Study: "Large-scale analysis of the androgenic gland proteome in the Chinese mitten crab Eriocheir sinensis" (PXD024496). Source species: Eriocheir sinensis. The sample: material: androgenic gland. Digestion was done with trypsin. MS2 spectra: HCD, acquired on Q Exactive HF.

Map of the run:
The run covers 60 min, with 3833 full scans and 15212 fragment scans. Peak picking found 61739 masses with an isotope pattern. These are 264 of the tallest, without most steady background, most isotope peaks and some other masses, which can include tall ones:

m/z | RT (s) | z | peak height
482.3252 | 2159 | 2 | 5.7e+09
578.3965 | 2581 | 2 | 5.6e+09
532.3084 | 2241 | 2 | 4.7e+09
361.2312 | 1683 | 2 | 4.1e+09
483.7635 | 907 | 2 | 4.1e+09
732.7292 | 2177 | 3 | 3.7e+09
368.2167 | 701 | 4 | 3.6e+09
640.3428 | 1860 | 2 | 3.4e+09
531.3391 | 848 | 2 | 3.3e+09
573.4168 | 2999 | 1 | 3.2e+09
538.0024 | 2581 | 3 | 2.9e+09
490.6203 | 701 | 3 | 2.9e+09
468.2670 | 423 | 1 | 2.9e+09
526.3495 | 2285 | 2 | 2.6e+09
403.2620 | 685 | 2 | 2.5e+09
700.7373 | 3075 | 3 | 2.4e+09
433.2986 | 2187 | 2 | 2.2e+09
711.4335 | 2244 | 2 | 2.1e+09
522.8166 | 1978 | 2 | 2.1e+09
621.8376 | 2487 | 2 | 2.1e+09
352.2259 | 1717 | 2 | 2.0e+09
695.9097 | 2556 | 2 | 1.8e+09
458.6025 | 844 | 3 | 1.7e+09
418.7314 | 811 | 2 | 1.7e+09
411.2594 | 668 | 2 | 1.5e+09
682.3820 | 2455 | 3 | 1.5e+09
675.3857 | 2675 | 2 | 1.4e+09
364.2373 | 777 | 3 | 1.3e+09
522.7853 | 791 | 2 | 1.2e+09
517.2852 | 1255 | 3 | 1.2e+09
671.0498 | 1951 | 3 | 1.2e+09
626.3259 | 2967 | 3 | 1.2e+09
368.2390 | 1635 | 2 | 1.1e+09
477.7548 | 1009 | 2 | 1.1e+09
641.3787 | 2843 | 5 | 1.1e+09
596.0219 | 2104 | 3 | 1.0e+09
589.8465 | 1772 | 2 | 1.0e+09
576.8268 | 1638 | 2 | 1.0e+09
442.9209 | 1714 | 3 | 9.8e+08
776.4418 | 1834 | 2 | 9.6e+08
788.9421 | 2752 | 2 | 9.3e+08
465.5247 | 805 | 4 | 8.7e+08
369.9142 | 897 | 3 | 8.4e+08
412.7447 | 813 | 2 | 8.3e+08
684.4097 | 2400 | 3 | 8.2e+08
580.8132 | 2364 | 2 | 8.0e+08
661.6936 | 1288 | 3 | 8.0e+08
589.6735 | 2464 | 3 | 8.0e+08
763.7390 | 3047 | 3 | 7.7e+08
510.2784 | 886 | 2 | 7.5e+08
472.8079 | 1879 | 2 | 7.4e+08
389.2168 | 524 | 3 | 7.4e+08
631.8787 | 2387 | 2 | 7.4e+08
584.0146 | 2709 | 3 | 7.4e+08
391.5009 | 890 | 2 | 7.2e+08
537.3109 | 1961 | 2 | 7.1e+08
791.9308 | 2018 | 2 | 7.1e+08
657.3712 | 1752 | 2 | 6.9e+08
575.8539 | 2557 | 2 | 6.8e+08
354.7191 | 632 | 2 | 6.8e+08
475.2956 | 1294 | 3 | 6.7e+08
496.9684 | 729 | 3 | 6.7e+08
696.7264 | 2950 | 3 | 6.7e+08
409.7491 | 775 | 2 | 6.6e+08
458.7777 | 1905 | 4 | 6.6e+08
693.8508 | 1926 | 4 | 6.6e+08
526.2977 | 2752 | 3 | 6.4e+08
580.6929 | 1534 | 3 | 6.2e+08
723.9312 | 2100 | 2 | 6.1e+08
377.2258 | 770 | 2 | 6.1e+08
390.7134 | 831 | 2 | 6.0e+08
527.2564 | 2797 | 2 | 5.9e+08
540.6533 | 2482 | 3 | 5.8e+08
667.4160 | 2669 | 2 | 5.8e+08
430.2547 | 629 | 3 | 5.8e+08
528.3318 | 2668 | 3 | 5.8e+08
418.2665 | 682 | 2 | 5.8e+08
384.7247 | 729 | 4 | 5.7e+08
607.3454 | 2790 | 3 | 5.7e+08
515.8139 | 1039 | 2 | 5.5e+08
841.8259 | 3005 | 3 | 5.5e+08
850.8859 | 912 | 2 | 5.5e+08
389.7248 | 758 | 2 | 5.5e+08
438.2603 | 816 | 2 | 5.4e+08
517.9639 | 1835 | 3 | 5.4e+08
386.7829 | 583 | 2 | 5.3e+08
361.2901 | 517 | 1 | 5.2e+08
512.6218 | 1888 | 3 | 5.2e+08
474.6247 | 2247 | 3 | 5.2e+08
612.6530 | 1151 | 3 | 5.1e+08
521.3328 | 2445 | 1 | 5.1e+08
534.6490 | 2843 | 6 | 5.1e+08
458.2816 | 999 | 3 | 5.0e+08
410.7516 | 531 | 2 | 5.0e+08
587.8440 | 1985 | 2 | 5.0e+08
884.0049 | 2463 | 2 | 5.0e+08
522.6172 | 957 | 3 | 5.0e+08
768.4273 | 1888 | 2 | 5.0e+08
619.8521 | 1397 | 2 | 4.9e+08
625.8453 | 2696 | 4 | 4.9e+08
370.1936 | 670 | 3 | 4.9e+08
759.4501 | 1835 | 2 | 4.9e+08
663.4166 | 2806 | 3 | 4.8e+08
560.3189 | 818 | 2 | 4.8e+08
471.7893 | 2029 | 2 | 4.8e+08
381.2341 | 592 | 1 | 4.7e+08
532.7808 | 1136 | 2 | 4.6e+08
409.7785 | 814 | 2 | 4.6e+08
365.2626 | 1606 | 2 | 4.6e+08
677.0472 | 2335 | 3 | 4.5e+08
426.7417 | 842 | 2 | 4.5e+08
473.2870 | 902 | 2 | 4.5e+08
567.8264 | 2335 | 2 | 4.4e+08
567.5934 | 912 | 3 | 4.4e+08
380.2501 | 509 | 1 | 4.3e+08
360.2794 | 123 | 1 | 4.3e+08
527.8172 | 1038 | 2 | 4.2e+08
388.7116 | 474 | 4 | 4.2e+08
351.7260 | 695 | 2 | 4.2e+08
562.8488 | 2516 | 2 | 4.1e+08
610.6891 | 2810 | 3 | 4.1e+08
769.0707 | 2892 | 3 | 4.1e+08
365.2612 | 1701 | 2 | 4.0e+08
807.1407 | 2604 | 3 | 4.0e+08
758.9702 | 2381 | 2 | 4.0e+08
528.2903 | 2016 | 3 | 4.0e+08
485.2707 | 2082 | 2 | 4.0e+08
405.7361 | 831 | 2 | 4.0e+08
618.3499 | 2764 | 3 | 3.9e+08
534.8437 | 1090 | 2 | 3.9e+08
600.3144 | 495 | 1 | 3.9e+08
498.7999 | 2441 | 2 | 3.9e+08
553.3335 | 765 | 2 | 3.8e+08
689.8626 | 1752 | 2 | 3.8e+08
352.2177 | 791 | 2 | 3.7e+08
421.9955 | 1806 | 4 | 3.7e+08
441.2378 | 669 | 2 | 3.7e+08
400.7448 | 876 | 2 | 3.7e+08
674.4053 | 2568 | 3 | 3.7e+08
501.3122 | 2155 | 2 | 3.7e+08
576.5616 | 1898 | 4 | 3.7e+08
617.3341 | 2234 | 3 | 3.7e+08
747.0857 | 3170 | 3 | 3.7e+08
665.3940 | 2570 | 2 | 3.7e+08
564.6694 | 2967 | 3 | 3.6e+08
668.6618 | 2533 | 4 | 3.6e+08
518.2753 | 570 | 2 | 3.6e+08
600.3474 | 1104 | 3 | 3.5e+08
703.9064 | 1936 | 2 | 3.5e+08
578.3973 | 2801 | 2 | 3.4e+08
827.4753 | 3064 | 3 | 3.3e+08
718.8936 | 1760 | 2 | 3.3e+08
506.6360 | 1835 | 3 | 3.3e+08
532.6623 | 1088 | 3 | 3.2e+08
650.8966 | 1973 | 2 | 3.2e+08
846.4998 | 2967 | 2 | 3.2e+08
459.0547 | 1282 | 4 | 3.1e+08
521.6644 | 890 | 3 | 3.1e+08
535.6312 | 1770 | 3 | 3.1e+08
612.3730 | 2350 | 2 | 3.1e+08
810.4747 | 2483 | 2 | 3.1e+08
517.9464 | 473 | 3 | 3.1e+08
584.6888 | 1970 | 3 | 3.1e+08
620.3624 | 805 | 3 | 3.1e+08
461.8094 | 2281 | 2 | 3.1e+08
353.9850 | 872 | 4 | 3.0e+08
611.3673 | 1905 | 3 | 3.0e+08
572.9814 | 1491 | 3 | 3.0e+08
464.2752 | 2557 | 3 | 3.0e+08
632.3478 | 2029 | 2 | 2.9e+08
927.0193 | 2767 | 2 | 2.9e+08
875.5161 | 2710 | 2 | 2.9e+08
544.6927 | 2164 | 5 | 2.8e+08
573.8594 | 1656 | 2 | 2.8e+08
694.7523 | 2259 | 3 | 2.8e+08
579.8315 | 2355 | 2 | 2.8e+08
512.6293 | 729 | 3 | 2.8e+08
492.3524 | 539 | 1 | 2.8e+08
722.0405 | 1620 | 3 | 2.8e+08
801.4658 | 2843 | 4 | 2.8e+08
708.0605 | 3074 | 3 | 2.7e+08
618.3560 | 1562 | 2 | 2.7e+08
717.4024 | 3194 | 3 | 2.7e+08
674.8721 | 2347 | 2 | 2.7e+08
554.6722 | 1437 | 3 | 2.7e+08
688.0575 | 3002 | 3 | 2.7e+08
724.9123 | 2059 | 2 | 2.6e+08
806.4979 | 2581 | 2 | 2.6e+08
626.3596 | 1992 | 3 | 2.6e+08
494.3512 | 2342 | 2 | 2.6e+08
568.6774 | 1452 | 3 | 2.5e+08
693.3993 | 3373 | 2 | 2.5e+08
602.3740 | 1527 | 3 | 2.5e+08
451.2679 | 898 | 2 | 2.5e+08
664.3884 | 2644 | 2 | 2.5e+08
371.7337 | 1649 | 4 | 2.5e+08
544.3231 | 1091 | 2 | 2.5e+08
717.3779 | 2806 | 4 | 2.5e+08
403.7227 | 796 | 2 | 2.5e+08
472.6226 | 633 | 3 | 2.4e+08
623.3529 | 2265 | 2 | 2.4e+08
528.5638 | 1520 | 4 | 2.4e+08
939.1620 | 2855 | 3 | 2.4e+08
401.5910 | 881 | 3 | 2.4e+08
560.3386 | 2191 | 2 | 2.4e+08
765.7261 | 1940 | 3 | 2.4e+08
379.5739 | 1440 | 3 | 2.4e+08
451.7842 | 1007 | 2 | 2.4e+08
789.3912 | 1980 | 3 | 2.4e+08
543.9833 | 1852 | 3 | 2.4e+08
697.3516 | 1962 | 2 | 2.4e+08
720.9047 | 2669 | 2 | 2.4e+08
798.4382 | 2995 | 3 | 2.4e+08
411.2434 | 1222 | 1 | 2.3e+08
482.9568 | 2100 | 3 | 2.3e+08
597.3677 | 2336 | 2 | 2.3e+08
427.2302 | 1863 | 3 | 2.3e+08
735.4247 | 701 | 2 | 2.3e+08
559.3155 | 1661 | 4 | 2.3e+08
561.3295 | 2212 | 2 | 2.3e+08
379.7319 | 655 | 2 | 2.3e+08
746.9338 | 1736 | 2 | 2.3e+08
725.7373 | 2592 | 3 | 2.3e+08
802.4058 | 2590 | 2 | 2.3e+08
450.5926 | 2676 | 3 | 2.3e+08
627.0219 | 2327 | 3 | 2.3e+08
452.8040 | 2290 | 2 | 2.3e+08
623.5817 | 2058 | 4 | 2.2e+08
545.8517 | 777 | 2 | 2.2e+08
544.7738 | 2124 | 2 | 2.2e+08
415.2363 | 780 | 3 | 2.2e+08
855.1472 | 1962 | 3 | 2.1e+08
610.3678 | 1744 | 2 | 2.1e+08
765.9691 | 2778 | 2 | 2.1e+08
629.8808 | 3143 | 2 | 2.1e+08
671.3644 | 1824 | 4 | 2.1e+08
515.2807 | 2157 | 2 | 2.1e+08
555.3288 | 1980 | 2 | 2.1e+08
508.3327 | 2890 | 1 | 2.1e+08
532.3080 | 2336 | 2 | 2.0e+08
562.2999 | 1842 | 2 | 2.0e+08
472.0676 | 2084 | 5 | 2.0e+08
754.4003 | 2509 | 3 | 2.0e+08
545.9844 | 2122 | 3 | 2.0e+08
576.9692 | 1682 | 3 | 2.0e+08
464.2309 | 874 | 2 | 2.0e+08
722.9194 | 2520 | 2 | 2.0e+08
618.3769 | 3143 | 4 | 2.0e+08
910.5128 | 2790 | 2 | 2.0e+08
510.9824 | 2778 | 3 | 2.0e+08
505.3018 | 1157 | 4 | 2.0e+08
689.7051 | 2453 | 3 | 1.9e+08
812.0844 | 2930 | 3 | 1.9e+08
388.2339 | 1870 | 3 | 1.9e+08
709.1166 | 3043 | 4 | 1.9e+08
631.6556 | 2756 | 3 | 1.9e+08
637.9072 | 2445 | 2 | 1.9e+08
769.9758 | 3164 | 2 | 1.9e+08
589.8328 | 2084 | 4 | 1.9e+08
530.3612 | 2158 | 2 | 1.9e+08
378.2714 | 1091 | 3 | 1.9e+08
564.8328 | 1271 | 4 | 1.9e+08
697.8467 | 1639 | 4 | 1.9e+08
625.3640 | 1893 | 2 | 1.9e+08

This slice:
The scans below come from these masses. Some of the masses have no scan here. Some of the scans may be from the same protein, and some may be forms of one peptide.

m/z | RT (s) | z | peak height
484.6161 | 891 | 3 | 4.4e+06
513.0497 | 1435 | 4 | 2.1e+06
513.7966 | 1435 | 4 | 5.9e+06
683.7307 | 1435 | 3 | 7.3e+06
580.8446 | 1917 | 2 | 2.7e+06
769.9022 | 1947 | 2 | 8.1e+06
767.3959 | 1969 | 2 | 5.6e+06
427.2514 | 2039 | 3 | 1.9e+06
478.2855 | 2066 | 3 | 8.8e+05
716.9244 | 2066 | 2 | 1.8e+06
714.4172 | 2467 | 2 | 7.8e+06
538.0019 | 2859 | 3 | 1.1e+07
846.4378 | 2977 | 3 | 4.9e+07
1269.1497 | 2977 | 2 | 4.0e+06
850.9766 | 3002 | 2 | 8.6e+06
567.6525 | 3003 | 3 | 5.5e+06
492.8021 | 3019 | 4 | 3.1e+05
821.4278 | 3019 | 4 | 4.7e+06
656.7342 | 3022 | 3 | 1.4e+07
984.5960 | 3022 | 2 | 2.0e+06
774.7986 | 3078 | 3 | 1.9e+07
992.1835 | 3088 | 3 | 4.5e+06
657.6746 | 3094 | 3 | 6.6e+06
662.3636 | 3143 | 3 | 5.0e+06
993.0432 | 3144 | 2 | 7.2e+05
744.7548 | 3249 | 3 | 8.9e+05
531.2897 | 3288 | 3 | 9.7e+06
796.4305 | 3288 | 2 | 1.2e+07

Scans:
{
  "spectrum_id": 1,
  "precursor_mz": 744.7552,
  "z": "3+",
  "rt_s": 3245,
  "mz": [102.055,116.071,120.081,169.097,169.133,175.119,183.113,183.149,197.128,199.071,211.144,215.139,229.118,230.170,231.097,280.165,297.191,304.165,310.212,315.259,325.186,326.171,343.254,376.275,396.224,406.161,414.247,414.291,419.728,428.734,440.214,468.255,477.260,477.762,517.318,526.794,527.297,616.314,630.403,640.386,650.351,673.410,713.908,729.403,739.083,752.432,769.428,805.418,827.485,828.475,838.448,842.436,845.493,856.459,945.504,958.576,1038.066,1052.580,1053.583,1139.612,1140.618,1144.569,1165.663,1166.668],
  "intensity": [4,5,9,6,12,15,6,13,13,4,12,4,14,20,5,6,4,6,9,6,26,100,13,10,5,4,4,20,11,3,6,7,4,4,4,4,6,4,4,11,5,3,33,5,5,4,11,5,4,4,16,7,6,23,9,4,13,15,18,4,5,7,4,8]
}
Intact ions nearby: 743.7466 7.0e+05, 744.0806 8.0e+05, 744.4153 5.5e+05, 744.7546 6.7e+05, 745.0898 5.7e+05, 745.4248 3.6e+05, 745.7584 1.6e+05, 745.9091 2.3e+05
Annotation: tag ion at 230.170, y1 at 175.119, b1 at 343.254, y17++ at 945.504, y10-NH3 at 1144.569, a1 at 315.259, b6 at 845.493, precursor-NH3+++ at 739.083, y6 at 729.403, b3 at 517.318, y5 at 616.314, b4 at 630.403, b7 at 958.576, b6-H2O at 827.485
Match: [TMT6plex]-ISSIQSIIPALEIANQQR with a sodium ion in place of a proton (+21.982 Da) (unlocalised) (confidence 0.40)
Source protein: Heat shock protein 60 (HSP60, A0A0H4ADE0, Eriocheir sinensis), if the peptide is right

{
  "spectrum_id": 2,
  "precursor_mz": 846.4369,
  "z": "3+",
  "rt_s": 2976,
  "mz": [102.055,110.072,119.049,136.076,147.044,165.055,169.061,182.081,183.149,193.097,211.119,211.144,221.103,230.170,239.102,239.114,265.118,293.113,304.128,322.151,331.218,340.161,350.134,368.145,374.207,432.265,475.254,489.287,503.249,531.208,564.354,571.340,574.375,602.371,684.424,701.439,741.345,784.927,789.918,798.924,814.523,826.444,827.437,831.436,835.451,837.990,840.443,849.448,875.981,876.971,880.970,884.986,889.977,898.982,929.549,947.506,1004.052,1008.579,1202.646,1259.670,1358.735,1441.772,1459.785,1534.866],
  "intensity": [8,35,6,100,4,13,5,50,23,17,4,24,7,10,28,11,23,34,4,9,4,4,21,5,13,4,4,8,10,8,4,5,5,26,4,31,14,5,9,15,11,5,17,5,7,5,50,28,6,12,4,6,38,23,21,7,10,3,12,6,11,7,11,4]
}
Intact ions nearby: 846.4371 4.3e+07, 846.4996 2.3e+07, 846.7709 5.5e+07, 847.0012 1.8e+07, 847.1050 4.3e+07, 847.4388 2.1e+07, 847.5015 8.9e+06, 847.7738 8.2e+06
Annotation: immonium Y at 136.076, y1 at 182.081, b16-H2O++ at 889.977, immonium H at 110.072, internal YE at 293.113, b5 at 701.439, y2 at 239.102, b15++ at 849.448, b4 at 602.371, internal PI at 211.144, internal YE-CO at 265.118, b16++ at 898.982, internal PI-CO at 183.149, b7 at 929.549, y3-H2O at 350.134, b14++ at 798.924, y6 at 741.345, internal PIY at 374.207, b10 at 1202.646, b6 at 814.523, b12 at 1358.735, b13 at 1459.785, internal TH at 239.114, b18++ at 1004.052, internal PIYE at 503.249, tag ion at 230.170, b14-H2O++ at 789.918, internal THT-H2O at 322.151, immonium E at 102.055, b3 at 489.287, y4 at 531.208, internal TH-H2O at 221.103, b13-H2O at 1441.772, b17++ at 947.506, b11 at 1259.670, y3 at 368.145, a4 at 574.375, b2 at 432.265, internal THT at 340.161, internal TH-CO at 211.119, b1 at 331.218
Match: [TMT6plex]-TTGIVLDTGDGVTHTVPIYEGY (confidence 0.99)
Source protein: Skeletal muscle actin 1 (ActSK1, A0A0B5J9E4, Eriocheir sinensis)

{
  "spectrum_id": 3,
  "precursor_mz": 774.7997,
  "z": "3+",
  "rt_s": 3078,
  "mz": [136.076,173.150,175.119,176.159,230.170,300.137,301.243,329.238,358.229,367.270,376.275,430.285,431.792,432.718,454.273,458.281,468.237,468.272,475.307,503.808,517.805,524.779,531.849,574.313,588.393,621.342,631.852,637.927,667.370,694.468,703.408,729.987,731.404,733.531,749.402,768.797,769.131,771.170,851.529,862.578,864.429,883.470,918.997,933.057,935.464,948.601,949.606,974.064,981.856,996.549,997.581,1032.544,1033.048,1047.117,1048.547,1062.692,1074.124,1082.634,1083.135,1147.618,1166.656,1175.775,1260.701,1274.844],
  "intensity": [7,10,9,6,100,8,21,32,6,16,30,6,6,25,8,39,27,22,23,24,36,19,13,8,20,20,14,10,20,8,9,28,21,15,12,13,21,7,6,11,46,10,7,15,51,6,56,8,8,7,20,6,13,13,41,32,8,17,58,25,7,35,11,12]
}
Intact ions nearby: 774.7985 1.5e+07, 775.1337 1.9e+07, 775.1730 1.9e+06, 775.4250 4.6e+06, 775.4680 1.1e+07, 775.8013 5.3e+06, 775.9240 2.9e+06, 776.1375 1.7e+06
Annotation: tag ion at 230.170, y4 at 949.606, b6 at 935.464, b5 at 864.429, b7 at 1048.547, b2 at 458.281, y6 at 1175.775, b1 at 329.238, y5 at 1062.692, y1 at 376.275, y9++ at 729.987, b8 at 1147.618, y4++ at 475.307, precursor-NH3+++ at 769.131, a1 at 301.243, y13++ at 997.581, b3 at 621.342, y6++ at 588.393, y2++ at 367.270, y12++ at 933.057, y2 at 733.531, y5++ at 531.849, precursor-H2O+++ at 768.797, b4 at 749.402, y7 at 1274.844, b9 at 1260.701, y3 at 862.578, y7++ at 637.927, b13++ at 974.064, y8++ at 694.468, immonium Y at 136.076, a2 at 430.285, y11++ at 851.529, y3++ at 431.792
Match: [TMT6plex]-VEYQDALVLLSEK[TMT6plex]K[TMT6plex] (confidence 0.99)
Source protein: Heat shock protein 60 (HSP60, A0A0H4ADE0, Eriocheir sinensis)

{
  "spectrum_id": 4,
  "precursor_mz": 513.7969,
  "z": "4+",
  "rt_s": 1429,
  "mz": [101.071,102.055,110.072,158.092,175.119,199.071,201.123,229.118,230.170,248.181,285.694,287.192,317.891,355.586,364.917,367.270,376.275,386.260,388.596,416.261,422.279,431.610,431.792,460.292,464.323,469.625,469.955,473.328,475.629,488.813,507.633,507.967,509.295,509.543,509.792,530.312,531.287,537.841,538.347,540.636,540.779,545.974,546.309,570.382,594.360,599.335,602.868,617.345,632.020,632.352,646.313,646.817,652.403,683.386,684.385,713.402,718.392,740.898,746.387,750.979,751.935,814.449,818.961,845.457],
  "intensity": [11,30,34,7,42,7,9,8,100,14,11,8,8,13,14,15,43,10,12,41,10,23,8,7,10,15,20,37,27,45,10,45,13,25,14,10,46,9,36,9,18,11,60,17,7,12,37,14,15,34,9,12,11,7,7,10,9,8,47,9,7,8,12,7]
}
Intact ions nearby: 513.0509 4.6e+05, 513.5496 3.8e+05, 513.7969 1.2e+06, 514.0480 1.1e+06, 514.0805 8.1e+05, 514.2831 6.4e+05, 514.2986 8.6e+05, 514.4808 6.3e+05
Annotation: tag ion at 230.170, b6 at 746.387, y4++ at 488.813, y1 at 376.275, y6++ at 602.868, y5++ at 538.347, immonium E at 102.055, y2++ at 367.270, b5 at 617.345, b5-H2O at 599.335, y7++ at 652.403, b2 at 386.260, b4 at 530.312, a6 at 718.392, y3++ at 431.792, y6-NH3++ at 594.360, b7 at 845.457
Match: [TMT6plex]-VGGSSEVEVNEK[TMT6plex]K[TMT6plex] selected as M+3 (confidence 0.90)
Source protein: Heat shock protein 60 (HSP60, A0A0H4ADE0, Eriocheir sinensis)

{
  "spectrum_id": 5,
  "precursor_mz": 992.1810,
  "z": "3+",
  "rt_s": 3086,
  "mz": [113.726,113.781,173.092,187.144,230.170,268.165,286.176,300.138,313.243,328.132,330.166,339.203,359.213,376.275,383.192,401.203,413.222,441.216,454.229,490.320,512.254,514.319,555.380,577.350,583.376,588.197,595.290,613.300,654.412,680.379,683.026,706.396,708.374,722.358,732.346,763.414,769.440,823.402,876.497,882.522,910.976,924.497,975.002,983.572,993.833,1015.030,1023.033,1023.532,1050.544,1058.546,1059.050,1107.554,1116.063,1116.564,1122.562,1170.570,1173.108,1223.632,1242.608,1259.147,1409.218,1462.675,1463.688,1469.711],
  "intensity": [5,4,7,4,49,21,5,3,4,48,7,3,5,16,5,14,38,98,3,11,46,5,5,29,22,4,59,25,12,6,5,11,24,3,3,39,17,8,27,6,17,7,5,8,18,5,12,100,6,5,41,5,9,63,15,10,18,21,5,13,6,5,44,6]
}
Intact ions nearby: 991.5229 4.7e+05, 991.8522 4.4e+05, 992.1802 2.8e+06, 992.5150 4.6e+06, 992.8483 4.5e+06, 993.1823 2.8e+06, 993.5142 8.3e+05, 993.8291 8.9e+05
Annotation: nothing assigned
Match: not identified

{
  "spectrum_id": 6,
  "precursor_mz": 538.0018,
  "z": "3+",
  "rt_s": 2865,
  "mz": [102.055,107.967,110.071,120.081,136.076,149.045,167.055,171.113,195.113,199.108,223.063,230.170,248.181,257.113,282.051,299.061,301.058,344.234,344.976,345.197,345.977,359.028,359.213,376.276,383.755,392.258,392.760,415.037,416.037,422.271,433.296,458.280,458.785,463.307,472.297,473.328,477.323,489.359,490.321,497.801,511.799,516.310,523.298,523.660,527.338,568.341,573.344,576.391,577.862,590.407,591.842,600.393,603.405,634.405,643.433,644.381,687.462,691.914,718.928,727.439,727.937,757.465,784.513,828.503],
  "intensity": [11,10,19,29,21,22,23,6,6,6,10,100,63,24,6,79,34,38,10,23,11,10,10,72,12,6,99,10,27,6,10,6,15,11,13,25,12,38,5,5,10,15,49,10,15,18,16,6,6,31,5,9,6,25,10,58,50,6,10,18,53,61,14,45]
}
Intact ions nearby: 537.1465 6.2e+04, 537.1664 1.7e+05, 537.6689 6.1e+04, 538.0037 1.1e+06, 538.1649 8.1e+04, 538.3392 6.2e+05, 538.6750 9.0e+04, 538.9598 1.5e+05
Annotation: tag ion at 230.170, y5++ at 392.760, y1 at 376.276, b5 at 757.465, b4 at 644.381, y4 at 687.462, b6 at 828.503, y2 at 489.359, y4++ at 344.234, y3 at 590.407, b3 at 573.344, y5 at 784.513, b2 at 472.297, y5-H2O++ at 383.755, immonium E at 102.055, b1 at 359.213
Match: [TMT6plex]-EITALAPPTIK[TMT6plex] (confidence 0.90)
Source protein: Skeletal muscle actin 1 (ActSK1, A0A0B5J9E4, Eriocheir sinensis)

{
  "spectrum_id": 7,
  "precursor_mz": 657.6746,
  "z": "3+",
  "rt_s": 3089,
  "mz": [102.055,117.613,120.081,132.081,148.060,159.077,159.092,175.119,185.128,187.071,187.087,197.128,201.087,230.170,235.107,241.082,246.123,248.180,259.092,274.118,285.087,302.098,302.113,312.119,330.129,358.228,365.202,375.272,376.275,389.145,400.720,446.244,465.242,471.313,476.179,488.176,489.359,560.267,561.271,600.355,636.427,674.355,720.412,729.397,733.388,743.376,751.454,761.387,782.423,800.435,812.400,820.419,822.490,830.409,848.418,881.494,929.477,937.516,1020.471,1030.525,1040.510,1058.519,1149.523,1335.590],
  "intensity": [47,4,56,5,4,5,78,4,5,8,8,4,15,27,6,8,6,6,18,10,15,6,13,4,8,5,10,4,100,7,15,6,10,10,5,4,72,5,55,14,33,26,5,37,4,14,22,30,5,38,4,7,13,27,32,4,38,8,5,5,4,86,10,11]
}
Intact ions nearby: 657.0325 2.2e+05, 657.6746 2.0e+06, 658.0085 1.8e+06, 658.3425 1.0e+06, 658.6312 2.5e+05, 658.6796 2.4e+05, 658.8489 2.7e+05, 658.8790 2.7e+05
Annotation: y1 at 376.275, immonium W at 159.092, y2 at 489.359, immonium F at 120.081, b3 at 561.271, y3 at 636.427, b6 at 848.418, b5 at 761.387, b6-H2O at 830.409, tag ion at 230.170, b4 at 674.355, y4 at 751.454, b5-H2O at 743.376, internal WD at 302.113, y5 at 822.490, b10 at 1335.590, internal SW at 274.118, b8 at 1149.523, y6 at 937.516, internal DA at 187.071, internal SWD at 389.145, a6 at 820.419, internal DAD at 302.098, internal SW-CO at 246.123, b2 at 446.244, internal DA-CO at 159.077, internal SSWD at 476.179, a5 at 733.388, internal WDAD at 488.176
Match: [TMT6plex]-TDDISSWDADFLK[TMT6plex] (confidence 0.99)
Source protein: S-phase kinase-associated protein 1 (I6LKV1, Eriocheir sinensis)

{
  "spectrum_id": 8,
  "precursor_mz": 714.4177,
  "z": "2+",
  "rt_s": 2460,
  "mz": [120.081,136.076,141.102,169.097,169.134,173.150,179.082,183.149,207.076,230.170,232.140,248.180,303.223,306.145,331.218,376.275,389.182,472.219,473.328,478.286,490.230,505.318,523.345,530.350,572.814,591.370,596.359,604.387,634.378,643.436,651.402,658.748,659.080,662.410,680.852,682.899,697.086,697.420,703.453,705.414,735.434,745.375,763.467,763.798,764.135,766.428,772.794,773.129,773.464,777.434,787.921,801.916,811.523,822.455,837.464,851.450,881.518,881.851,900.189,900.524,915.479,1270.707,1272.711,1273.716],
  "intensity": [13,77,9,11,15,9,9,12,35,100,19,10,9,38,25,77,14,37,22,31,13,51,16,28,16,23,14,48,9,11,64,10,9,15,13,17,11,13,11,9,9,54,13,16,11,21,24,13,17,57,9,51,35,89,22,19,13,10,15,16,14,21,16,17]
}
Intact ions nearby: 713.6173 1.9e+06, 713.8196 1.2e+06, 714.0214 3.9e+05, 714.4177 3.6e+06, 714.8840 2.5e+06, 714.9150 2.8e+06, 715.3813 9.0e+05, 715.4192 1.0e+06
Annotation: tag ion at 230.170, y1 at 376.275, y3 at 651.402, b5 at 777.434, b2 at 478.286, b1 at 331.218, b3 at 591.370, y5 at 837.464, y4 at 766.428, y2 at 523.345, b4 at 662.410, immonium F at 120.081, precursor-H2O++ at 705.414, a1 at 303.223, y3-NH3 at 634.378
Match: [TMT6plex]-TFIAN[Deamidated]QFK[TMT6plex] (confidence 0.99)
Source protein: Sarcoplasmic calcium-binding protein variant a (SCPa, A0A0B5JEF0, Eriocheir sinensis)

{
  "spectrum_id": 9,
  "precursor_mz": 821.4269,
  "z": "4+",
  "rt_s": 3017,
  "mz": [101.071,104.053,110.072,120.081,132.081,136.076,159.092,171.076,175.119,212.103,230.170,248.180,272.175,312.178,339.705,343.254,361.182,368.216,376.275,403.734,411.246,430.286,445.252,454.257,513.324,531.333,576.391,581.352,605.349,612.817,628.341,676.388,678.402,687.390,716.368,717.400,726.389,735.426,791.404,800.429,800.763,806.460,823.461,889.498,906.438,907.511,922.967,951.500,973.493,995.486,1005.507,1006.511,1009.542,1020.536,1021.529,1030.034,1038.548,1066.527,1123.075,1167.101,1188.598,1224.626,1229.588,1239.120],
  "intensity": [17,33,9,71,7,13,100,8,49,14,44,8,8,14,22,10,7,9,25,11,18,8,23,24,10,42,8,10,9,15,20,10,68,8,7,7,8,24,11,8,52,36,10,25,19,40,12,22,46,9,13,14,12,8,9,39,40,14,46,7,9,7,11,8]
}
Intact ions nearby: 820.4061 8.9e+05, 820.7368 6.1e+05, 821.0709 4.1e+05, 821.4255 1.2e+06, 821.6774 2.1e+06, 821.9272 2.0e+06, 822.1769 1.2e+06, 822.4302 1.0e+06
Annotation: immonium W at 159.092, immonium F at 120.081, b4 at 678.402, y1 at 175.119, y17++ at 1123.075, y15++ at 973.493, tag ion at 230.170, b3 at 531.333, b7 at 1038.548, b6 at 907.511, y16++ at 1030.034, b5 at 806.460, immonium M at 104.053, b6-H2O at 889.498, y7 at 735.426, y6++ at 339.705, y9 at 951.500, y3 at 411.246, immonium Q at 101.071, y10 at 1066.527, internal GPG at 212.103, y2 at 312.178, immonium Y at 136.076, y14++ at 922.967, y11 at 1229.588, y5 at 581.352, b1 at 343.254, b3-H2O at 513.324, y18++ at 1188.598, b7-NH3 at 1021.529, immonium H at 110.072, y7++ at 368.216, b7-H2O at 1020.536, b2 at 430.286, y19++ at 1239.120, b8 at 1224.626, internal TK[TMT6plex]EE at 717.400
Match: [TMT6plex]-LSTFQTMWITK[TMT6plex]EEYDESGPGIVHR (confidence 0.99)
Source protein: Skeletal muscle actin 1 (ActSK1, A0A0B5J9E4, Eriocheir sinensis)

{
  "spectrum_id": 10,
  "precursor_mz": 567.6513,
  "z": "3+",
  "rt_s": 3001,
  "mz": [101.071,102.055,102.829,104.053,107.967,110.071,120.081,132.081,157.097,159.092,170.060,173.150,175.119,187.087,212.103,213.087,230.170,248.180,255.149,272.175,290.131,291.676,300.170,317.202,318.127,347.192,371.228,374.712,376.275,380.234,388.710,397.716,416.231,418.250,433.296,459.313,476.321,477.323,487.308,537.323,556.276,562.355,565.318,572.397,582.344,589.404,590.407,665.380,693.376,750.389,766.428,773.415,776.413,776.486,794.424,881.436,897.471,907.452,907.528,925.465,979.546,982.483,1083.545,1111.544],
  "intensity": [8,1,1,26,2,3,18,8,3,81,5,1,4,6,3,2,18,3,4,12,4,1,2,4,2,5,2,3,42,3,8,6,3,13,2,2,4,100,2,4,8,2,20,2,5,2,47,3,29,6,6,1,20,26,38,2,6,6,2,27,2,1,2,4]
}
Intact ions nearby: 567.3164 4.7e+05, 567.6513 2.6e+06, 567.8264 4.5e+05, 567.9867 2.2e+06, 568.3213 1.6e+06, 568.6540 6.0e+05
Annotation: y2 at 477.323, immonium W at 159.092, y3 at 590.407, y1 at 376.275, b5 at 794.424, b4 at 693.376, b6 at 925.465, y4 at 776.486, immonium M at 104.053, b5-H2O at 776.413, b3 at 565.318, tag ion at 230.170, immonium F at 120.081, b2 at 418.250, internal WI-CO at 272.175, immonium Q at 101.071, a6 at 897.471, a5 at 766.428, b6-H2O at 907.452, b7 at 1111.544, b1 at 317.202, a3 at 537.323, internal MW-CO at 290.131, a4 at 665.380, y4-NH3++ at 380.234, internal MW at 318.127, internal WI at 300.170, a7 at 1083.545, y2-H2O at 459.313, y3-H2O at 572.397, y5 at 907.528
Match: [TMT6plex]-STFQTMWITK[TMT6plex] (confidence 0.99)
Source protein: Skeletal muscle actin 1 (ActSK1, A0A0B5J9E4, Eriocheir sinensis)

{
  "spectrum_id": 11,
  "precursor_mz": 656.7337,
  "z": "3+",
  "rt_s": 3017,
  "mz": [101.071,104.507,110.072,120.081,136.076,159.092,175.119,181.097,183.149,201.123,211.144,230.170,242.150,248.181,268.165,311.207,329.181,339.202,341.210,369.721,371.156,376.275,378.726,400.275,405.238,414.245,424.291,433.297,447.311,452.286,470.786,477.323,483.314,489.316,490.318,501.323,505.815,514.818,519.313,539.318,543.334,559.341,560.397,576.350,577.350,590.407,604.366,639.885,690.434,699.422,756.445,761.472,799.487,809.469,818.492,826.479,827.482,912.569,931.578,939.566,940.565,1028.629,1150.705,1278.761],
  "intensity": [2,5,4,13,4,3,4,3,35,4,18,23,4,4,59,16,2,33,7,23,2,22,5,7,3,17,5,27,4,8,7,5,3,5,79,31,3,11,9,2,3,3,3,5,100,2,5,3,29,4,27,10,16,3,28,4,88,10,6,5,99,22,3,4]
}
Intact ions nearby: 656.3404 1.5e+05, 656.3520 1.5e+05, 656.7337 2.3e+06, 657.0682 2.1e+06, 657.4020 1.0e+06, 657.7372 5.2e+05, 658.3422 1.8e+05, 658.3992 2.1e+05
Annotation: y4 at 577.350, b8 at 940.565, b7 at 827.482, y3 at 490.318, internal PLG at 268.165, internal LP-CO at 183.149, internal GALP at 339.202, b3 at 501.323, y5 at 690.434, y7 at 818.492, y2 at 433.297, b6 at 756.445, tag ion at 230.170, y9 at 1028.629, y1 at 376.275, internal LP at 211.144, a7 at 799.487, y9++ at 514.818, y6 at 761.472, a8 at 912.569, internal PLGAL at 452.286, b2 at 400.275, y8 at 931.578, internal GAL at 242.150, internal LS at 201.123, b5 at 699.422, b12 at 1278.761, b10 at 1150.705, y4-H2O at 559.341, b3-H2O at 483.314, y9-H2O++ at 505.815, b7-H2O at 809.469, internal PLGALS at 539.318, internal GALS at 329.181
Match: [TMT6plex]-GLTPTGALPLGALSGGK[TMT6plex] (confidence 0.99)
Source protein: Serine/threonine-protein phosphatase (CN-A, A0A0B4UHQ1, Eriocheir sinensis)

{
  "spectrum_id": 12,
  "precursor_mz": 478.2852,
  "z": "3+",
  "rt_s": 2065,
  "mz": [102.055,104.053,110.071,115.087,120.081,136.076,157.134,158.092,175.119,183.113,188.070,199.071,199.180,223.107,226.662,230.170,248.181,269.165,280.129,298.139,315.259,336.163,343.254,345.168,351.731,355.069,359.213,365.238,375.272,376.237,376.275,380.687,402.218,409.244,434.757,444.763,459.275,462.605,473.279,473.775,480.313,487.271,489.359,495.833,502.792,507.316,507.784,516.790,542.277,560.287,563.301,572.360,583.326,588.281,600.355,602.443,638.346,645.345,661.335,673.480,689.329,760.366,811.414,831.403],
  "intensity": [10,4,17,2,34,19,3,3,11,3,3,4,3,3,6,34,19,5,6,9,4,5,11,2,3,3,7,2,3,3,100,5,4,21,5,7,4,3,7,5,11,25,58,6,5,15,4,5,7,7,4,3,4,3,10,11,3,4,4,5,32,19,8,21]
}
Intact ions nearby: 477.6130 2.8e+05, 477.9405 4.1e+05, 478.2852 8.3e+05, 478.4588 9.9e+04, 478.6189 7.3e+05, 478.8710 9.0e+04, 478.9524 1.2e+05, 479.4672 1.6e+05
Annotation: y1 at 376.275, y2 at 489.359, tag ion at 230.170, b5 at 689.329, b7 at 831.403, b6 at 760.366, y8-H2O++ at 507.316, y3 at 602.443, immonium E at 102.055, b4 at 560.287, b4-H2O at 542.277, y4 at 673.480, a5 at 661.335, b2 at 402.218
Match: [TMT6plex]-GDASEAALLK[TMT6plex] (confidence 0.99)
Source protein: Sodium/potassium-transporting ATPase subunit alpha (R4VGQ9, Eriocheir sinensis)

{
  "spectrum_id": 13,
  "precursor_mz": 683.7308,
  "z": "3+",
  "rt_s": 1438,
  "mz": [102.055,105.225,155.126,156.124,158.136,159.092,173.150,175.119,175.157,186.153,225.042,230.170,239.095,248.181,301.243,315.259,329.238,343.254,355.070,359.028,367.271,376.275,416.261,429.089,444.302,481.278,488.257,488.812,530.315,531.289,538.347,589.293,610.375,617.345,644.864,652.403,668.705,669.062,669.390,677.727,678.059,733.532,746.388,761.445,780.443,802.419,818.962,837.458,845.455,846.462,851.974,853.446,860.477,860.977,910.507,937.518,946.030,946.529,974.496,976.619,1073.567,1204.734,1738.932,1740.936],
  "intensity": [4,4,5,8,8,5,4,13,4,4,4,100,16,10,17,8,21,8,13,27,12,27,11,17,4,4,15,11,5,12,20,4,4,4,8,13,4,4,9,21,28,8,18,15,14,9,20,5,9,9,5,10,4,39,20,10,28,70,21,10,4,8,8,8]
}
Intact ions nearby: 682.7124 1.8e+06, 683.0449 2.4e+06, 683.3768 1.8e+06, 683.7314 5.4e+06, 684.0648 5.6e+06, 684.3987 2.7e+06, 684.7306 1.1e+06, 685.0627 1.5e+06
Annotation: tag ion at 230.170, y12++ at 860.977, precursor-NH3+++ at 678.059, y1 at 376.275, b1 at 329.238, b8 at 974.496, precursor-H2O+++ at 677.727, y5++ at 538.347, b6 at 746.388, a1 at 301.243, y7++ at 652.403, y2++ at 367.271, y4++ at 488.812, y4 at 976.619, b7 M+1 at 846.462, b7 at 845.455, y6 at 1204.734, y2 at 733.532, b12++ at 837.458, b4 at 530.315, y12-H2O++ at 851.974, immonium E at 102.055, b9 at 1073.567, b5 at 617.345
Match: [TMT6plex]-VGGSSEVEVNEK[TMT6plex]K[TMT6plex] (confidence 0.99)
Source protein: Heat shock protein 60 (HSP60, A0A0H4ADE0, Eriocheir sinensis)

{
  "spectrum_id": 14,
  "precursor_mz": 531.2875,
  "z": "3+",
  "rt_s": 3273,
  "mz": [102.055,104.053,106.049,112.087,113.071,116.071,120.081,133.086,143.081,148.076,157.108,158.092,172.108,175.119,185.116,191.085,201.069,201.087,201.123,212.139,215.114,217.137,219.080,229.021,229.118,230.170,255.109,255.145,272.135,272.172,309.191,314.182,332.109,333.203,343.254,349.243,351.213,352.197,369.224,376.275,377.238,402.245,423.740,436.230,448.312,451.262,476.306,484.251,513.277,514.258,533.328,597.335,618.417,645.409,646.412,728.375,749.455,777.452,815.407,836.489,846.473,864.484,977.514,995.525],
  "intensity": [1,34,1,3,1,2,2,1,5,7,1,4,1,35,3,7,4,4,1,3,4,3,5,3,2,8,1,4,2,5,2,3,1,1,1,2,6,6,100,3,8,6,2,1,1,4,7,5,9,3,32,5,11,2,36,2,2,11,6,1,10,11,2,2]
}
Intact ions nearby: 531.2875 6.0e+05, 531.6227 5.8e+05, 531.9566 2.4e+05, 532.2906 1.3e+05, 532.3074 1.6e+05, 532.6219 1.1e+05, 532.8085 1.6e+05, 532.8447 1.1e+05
Annotation: y3 at 369.224, b4 at 646.412, y1 at 175.119, immonium M at 104.053, b3 at 533.328, b5 at 777.452, b6 at 864.484, a4 at 618.417, b6-H2O at 846.473, tag ion at 230.170, b1 at 377.238, b2 at 476.306, internal MS-CO at 191.085, y3-NH3 at 352.197, y7 at 815.407, y3-H2O at 351.213, y4 at 484.251, y5 at 597.335, y2 at 272.172, internal MS at 219.080, y1-NH3 at 158.092, y2-NH3 at 255.145, internal MS-H2O at 201.069, immonium R-NH3 at 112.087, y3++ at 185.116, a1 at 349.243, y6 at 728.375, immonium F at 120.081, internal ID at 229.118, b7-H2O at 977.514, b7 at 995.525, a5 at 749.455, a2 at 448.312, a6 at 836.489, y1-H2O at 157.108, internal ID-CO at 201.123
Match: [TMT6plex]-FVGLMSMIDPPR (confidence 0.99)
Source protein: Sodium/potassium-transporting ATPase subunit alpha (R4VGQ9, Eriocheir sinensis)

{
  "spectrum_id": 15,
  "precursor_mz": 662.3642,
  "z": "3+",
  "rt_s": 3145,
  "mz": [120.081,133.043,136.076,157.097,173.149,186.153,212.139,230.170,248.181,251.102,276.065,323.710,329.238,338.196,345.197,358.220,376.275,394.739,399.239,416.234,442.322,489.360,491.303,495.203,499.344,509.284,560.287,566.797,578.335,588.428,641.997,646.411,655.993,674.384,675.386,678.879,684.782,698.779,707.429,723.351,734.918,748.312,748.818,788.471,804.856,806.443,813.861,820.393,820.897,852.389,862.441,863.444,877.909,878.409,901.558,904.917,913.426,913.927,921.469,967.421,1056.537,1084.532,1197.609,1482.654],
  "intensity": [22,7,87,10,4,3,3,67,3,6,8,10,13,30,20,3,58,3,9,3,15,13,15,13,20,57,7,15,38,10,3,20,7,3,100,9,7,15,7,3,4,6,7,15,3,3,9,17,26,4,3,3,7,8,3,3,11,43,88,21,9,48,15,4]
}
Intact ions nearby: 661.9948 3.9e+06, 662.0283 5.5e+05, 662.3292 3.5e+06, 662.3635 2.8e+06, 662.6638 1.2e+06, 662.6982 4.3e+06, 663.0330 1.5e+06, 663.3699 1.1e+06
Annotation: y4 at 675.386, b6 at 921.469, immonium Y at 136.076, tag ion at 230.170, y1 at 376.275, b7 at 1084.532, y3 at 578.335, y4++ at 338.196, immonium F at 120.081, b4 at 646.411, b3 at 499.344, b2 at 442.322, y5 at 788.471, b8 at 1197.609, y2 at 491.303, b1 at 329.238, a7 at 1056.537, internal C[Carbamidomethyl]D at 276.065, immonium C(cam) at 133.043, y5++ at 394.739, y6 at 901.558, b5 at 806.443
Match: [TMT6plex]-VLGFC[Carbamidomethyl]DYILPSDK[TMT6plex] (confidence 0.99)
Source protein: Sodium/potassium-transporting ATPase subunit alpha (R4VGQ9, Eriocheir sinensis)

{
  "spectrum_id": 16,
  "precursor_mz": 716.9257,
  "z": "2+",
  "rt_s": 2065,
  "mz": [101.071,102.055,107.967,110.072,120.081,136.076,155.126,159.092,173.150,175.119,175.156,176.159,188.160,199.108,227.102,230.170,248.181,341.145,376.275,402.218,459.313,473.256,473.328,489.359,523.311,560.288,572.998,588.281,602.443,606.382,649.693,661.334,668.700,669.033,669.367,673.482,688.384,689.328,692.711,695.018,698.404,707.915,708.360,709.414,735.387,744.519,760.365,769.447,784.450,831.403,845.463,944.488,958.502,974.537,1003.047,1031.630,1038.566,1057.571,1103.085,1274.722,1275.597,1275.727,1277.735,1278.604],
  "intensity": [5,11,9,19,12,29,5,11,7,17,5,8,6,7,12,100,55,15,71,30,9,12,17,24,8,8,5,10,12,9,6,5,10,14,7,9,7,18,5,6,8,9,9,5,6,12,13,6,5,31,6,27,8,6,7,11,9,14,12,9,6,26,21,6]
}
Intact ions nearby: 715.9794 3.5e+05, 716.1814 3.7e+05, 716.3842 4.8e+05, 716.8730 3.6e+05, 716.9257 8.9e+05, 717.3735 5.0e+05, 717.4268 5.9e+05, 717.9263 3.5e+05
Same neutral mass as scan 12, in a different charge state and at about the same time. Shared peaks include scan 12's b4, b5, b6, b7, y1, y2, y3 and y4.
Annotation: tag ion at 230.170, y1 at 376.275, b7 at 831.403, b2 at 402.218, b8 at 944.488, y2 at 489.359, b5 at 689.328, b9 at 1057.571, b6 at 760.365, y5 at 744.519, y3 at 602.443, b3 at 473.256, immonium E at 102.055, y8 at 1031.630, y4 at 673.482, precursor-H2O++ at 707.915, b4 at 560.288, a5 at 661.334
Match: [TMT6plex]-GDASEAALLK[TMT6plex] (confidence 0.99)
Source protein: Sodium/potassium-transporting ATPase subunit alpha (R4VGQ9, Eriocheir sinensis)

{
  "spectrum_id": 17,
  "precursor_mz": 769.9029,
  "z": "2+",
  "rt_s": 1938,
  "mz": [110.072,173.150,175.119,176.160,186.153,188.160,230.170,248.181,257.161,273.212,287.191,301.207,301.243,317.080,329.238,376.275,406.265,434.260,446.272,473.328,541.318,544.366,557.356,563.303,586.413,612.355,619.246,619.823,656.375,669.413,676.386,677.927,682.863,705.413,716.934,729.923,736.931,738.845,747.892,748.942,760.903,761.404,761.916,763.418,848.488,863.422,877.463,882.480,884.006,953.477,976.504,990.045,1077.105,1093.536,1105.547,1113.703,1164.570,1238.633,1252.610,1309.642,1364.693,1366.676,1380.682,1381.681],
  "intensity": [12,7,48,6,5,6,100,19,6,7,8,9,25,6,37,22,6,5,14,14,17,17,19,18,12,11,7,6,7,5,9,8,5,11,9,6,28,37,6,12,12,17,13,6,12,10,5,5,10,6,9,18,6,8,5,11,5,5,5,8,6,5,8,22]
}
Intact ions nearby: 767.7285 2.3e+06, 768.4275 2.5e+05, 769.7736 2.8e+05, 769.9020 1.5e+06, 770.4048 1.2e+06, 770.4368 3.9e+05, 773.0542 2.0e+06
Annotation: tag ion at 230.170, y1 at 175.119, b3 at 563.303, precursor-H2O++ M+1 at 761.404, y4 at 446.272, precursor-H2O++ at 760.903, y8 at 863.422, b4 at 676.386, y9 at 976.504, b8 at 1093.536, b1 at 287.191, a2 at 406.265, b11 at 1364.693, b5 at 763.418, y2-NH3 at 257.161, y10 at 1105.547, b2 at 434.260, b6 at 877.463, y11 at 1252.610, b9 at 1164.570
Match: [TMT6plex]-GFEISNSEATVR (confidence 0.99)
Source protein: Interleukin enhancer-binding factor 2-like protein (A0A2U8U4E8, Eriocheir sinensis)

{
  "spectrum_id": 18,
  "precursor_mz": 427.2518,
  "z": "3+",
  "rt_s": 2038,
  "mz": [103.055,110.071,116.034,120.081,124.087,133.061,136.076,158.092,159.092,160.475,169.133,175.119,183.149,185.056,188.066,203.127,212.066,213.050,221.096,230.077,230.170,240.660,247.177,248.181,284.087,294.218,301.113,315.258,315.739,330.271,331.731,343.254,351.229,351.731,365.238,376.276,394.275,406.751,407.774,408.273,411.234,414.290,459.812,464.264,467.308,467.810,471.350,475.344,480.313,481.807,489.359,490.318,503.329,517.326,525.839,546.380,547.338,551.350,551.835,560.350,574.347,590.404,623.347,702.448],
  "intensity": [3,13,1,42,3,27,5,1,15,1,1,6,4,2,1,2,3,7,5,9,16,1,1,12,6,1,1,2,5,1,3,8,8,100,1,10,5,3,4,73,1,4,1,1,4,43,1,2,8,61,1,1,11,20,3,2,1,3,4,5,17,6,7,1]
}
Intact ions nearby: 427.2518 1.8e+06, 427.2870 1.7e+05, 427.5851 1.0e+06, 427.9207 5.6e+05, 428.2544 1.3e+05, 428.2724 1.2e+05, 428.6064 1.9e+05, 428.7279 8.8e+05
Annotation: b2++ at 351.731, b3++ at 408.273, b4++ at 481.807, immonium F at 120.081, y1 at 133.061, b5++ at 517.326, b6++ at 574.347, tag ion at 230.170, y2-NH3 at 230.077, b1++ at 294.218, y3-NH3 at 301.113, b2 at 702.448, y1-NH3 at 116.034
Match: [TMT6plex]-K[TMT6plex]DLFANN (confidence 0.95)
Source protein: Skeletal muscle actin 1 (ActSK1, A0A0B5J9E4, Eriocheir sinensis)

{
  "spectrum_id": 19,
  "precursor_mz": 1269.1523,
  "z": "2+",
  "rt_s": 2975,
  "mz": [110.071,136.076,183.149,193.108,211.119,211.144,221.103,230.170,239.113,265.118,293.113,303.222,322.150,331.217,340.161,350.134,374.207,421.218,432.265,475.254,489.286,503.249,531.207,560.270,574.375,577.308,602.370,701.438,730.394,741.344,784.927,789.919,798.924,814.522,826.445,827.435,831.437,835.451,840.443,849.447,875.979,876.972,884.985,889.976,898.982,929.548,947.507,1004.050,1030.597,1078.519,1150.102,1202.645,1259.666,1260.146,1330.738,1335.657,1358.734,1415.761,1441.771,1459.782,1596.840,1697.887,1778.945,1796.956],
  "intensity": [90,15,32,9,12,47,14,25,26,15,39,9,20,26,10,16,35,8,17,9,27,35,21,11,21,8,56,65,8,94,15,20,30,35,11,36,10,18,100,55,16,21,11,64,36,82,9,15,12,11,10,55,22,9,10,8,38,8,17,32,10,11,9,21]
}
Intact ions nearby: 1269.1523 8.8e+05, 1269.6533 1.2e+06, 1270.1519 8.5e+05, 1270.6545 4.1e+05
Same neutral mass as scan 2, at another charge and at about the same time. The peaks in common include that scan's b13, b14++, b15++, b16++, b17++, b18++, y4 and y6.
Annotation: b15-H2O++ at 840.443, y6 at 741.344, immonium H at 110.071, b7 at 929.548, b5 at 701.438, b16-H2O++ at 889.976, b4 at 602.370, b15++ at 849.447, b10 at 1202.645, internal PI at 211.144, internal YE at 293.113, b12 at 1358.734, b16++ at 898.982, internal PIYE at 503.249, internal PIY at 374.207, b6 at 814.522, internal PI-CO at 183.149, b13 at 1459.782, b14++ at 798.924, b3 at 489.286, internal TH at 239.113, b1 at 331.217, tag ion at 230.170, b11 at 1259.666, y4 at 531.207, a4 at 574.375, b16 at 1796.956, b14-H2O++ at 789.919, internal THT-H2O at 322.150, b13-H2O at 1441.771, b2 at 432.265, y3-H2O at 350.134, b18++ at 1004.050, internal YE-CO at 265.118, immonium Y at 136.076, internal TH-H2O at 221.103, internal TH-CO at 211.119, b8 at 1030.597, y9 at 1078.519, internal PIYEG at 560.270, b15 at 1697.887, b20++ at 1150.102, b14 at 1596.840, internal THT at 340.161, a12 at 1330.738, b17++ at 947.507, precursor-H2O++ at 1260.146, b16-H2O at 1778.945, a1 at 303.222, y12 at 1335.657
Match: [TMT6plex]-TTGIVLDTGDGVTHTVPIYEGY (confidence 0.99)
Source protein: Skeletal muscle actin 1 (ActSK1, A0A0B5J9E4, Eriocheir sinensis)

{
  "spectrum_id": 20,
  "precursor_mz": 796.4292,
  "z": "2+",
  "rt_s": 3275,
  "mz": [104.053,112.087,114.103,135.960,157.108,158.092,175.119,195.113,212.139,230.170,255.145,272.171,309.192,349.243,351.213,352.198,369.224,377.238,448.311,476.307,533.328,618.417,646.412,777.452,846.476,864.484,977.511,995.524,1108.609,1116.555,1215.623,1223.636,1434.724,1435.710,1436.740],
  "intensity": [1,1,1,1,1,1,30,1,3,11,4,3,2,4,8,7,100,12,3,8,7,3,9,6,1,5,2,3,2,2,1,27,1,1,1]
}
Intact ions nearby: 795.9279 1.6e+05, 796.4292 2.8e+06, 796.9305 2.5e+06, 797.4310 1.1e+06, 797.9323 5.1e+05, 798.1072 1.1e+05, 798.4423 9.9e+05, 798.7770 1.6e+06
The same neutral mass as scan 14, at another charge and at about the same time. Recurring here: scan 14's b3, b4, b5, b6, b7, y1, y2 and y3.
Annotation: y3 at 369.224, y1 at 175.119, b9 at 1223.636, b1 at 377.238, tag ion at 230.170, b4 at 646.412, b2 at 476.307, y3-H2O at 351.213, y3-NH3 at 352.198, b3 at 533.328, b5 at 777.452, b6 at 864.484, a1 at 349.243, y2-NH3 at 255.145, y2 at 272.171, b7 at 995.524, a4 at 618.417, a2 at 448.311, b8 at 1108.609, b7-H2O at 977.511, y10 at 1116.555, y1-H2O at 157.108, y1-NH3 at 158.092, b6-H2O at 846.476, immonium R-NH3 at 112.087, y11 at 1215.623, immonium M at 104.053, internal PP at 195.113
Match: [TMT6plex]-FVGLMSMIDPPR (confidence 0.99)
Source protein: Sodium/potassium-transporting ATPase subunit alpha (R4VGQ9, Eriocheir sinensis)

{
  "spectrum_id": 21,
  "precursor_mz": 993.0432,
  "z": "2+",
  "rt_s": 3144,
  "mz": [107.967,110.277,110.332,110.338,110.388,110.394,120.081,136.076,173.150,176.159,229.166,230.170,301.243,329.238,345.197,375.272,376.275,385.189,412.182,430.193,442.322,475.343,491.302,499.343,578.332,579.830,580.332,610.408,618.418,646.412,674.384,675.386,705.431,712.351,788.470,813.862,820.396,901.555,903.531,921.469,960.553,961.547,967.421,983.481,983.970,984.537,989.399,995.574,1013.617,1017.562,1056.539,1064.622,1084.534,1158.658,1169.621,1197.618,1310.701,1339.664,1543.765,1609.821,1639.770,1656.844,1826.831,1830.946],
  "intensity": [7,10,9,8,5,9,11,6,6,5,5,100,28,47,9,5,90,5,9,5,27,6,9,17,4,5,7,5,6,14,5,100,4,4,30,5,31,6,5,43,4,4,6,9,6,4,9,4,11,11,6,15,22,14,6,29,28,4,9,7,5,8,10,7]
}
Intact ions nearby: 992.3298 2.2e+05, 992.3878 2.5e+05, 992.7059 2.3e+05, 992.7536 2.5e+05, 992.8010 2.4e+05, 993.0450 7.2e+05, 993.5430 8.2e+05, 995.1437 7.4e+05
The same neutral mass as scan 15, in a different charge state and at about the same time. Recurring here: scan 15's b7, b8, y1, y2, y3, y4, y5 and y6.
Annotation: y4 at 675.386, tag ion at 230.170, y1 at 376.275, b1 at 329.238, b6 at 921.469, y5 at 788.470, b8 at 1197.618, a1 at 301.243, b9 at 1310.701, b2 at 442.322, b7 at 1084.534, b3 at 499.343, y7 at 1064.622, b4 at 646.412, immonium F at 120.081, y11 at 1543.765, y2 at 491.302, y12 at 1656.844, b12 at 1609.821, a4 at 618.418, y6 at 901.555, immonium Y at 136.076, a8 at 1169.621, a7 at 1056.539, y3 at 578.332, y9 at 1339.664, precursor-NH3++ at 984.537
Match: [TMT6plex]-VLGFC[Carbamidomethyl]DYILPSDK[TMT6plex] (confidence 0.99)
Source protein: Sodium/potassium-transporting ATPase subunit alpha (R4VGQ9, Eriocheir sinensis)

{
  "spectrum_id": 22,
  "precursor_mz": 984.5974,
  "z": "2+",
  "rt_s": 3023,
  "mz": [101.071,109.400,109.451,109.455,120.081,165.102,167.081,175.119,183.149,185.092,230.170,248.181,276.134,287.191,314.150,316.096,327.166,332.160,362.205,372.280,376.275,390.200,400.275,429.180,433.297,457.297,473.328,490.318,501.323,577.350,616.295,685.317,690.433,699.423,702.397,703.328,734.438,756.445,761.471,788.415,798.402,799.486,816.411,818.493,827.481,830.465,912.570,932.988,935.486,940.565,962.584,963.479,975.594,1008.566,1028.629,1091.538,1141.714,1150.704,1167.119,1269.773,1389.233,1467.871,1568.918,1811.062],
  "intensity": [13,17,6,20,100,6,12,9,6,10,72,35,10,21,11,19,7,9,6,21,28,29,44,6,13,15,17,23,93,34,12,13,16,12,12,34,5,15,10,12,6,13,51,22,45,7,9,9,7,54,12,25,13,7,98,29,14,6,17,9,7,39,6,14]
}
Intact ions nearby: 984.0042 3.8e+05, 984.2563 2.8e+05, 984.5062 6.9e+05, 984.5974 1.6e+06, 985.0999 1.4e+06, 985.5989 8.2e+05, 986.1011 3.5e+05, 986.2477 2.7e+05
Same neutral mass as scan 11, at another charge and at about the same time. Shared peaks include scan 11's y1, y2, y3, y4, y5, y6, y7 and y9.
Annotation: y9 at 1028.629, b3 at 501.323, tag ion at 230.170, b8 at 940.565, b7 at 827.481, b2 at 400.275, y14 at 1467.871, y4 at 577.350, y1 at 376.275, y3 at 490.318, y7 at 818.493, a2 at 372.280, b1 at 287.191, a3 at 473.328, y5 at 690.433, b6 at 756.445, y10 at 1141.714, y2 at 433.297, precursor-H2O++ at 975.594, a7 at 799.486, b5 at 699.423, y6 at 761.471, y12 at 1269.773, a8 at 912.570, internal PTGA at 327.166, b10 at 1150.704, y15 at 1568.918, y14++ at 734.438
Match: [TMT6plex]-GLTPTGALPLGALSGGK[TMT6plex] (confidence 0.99)
Source protein: Serine/threonine-protein phosphatase (CN-A, A0A0B4UHQ1, Eriocheir sinensis)

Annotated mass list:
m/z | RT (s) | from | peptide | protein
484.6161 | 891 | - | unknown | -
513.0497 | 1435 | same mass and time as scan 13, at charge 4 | [TMT6plex]-VGGSSEVEVNEK[TMT6plex]K[TMT6plex] | HSP60
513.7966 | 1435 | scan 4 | [TMT6plex]-VGGSSEVEVNEK[TMT6plex]K[TMT6plex] selected as M+3 | HSP60
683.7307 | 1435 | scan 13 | [TMT6plex]-VGGSSEVEVNEK[TMT6plex]K[TMT6plex] | HSP60
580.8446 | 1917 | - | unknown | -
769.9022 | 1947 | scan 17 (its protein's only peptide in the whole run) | [TMT6plex]-GFEISNSEATVR | Interleukin enhancer-binding factor 2-like protein (A0A2U8U4E8) (rests on one peptide)
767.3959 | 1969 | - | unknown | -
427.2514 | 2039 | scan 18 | [TMT6plex]-K[TMT6plex]DLFANN | ActSK1
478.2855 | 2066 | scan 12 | [TMT6plex]-GDASEAALLK[TMT6plex] | Sodium/potassium-transporting ATPase subunit alpha (R4VGQ9)
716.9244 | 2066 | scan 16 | [TMT6plex]-GDASEAALLK[TMT6plex] | Sodium/potassium-transporting ATPase subunit alpha (R4VGQ9)
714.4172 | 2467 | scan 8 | [TMT6plex]-TFIAN[Deamidated]QFK[TMT6plex] | SCPa
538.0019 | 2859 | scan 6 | [TMT6plex]-EITALAPPTIK[TMT6plex] | ActSK1
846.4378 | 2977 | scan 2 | [TMT6plex]-TTGIVLDTGDGVTHTVPIYEGY | ActSK1
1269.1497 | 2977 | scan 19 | [TMT6plex]-TTGIVLDTGDGVTHTVPIYEGY | ActSK1
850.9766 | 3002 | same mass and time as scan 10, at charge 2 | [TMT6plex]-STFQTMWITK[TMT6plex] | ActSK1
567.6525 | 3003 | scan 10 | [TMT6plex]-STFQTMWITK[TMT6plex] | ActSK1
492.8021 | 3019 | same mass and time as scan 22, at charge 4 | [TMT6plex]-GLTPTGALPLGALSGGK[TMT6plex] | CN-A
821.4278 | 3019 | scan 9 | [TMT6plex]-LSTFQTMWITK[TMT6plex]EEYDESGPGIVHR | ActSK1
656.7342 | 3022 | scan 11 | [TMT6plex]-GLTPTGALPLGALSGGK[TMT6plex] | CN-A
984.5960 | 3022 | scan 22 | [TMT6plex]-GLTPTGALPLGALSGGK[TMT6plex] | CN-A
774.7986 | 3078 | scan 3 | [TMT6plex]-VEYQDALVLLSEK[TMT6plex]K[TMT6plex] | HSP60
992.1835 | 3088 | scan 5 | unknown | -
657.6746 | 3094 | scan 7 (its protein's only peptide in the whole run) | [TMT6plex]-TDDISSWDADFLK[TMT6plex] | S-phase kinase-associated protein 1 (I6LKV1) (rests on one peptide)
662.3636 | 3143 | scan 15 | [TMT6plex]-VLGFC[Carbamidomethyl]DYILPSDK[TMT6plex] | Sodium/potassium-transporting ATPase subunit alpha (R4VGQ9)
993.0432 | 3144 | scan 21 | [TMT6plex]-VLGFC[Carbamidomethyl]DYILPSDK[TMT6plex] | Sodium/potassium-transporting ATPase subunit alpha (R4VGQ9)
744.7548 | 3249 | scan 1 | [TMT6plex]-ISSIQSIIPALEIANQQR with a sodium ion in place of a proton (+21.982 Da); the site is not settled (only a guess) | HSP60, if the peptide is right
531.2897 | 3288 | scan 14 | [TMT6plex]-FVGLMSMIDPPR | Sodium/potassium-transporting ATPase subunit alpha (R4VGQ9)
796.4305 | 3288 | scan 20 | [TMT6plex]-FVGLMSMIDPPR | Sodium/potassium-transporting ATPase subunit alpha (R4VGQ9)

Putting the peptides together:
- Scans 2, 6, 9, 10, 18 and 19: 5 peptides of Skeletal muscle actin 1 (ActSK1, A0A0B5J9E4, Eriocheir sinensis). These scans cover residues 149-170, 292-298, 317-327 and 350-373 of its 376 residues.
- Scans 3, 4 and 13: 2 peptides of Heat shock protein 60 (HSP60, A0A0H4ADE0, Eriocheir sinensis). These scans cover residues 236-249 and 405-417 of its 577 residues. Scan 1 may belong here too.
- Scans 12, 14, 15, 16, 20 and 21: 3 peptides of Sodium/potassium-transporting ATPase subunit alpha (R4VGQ9, Eriocheir sinensis). These scans cover residues 463-472, 566-578 and 599-610 of its 1037 residues.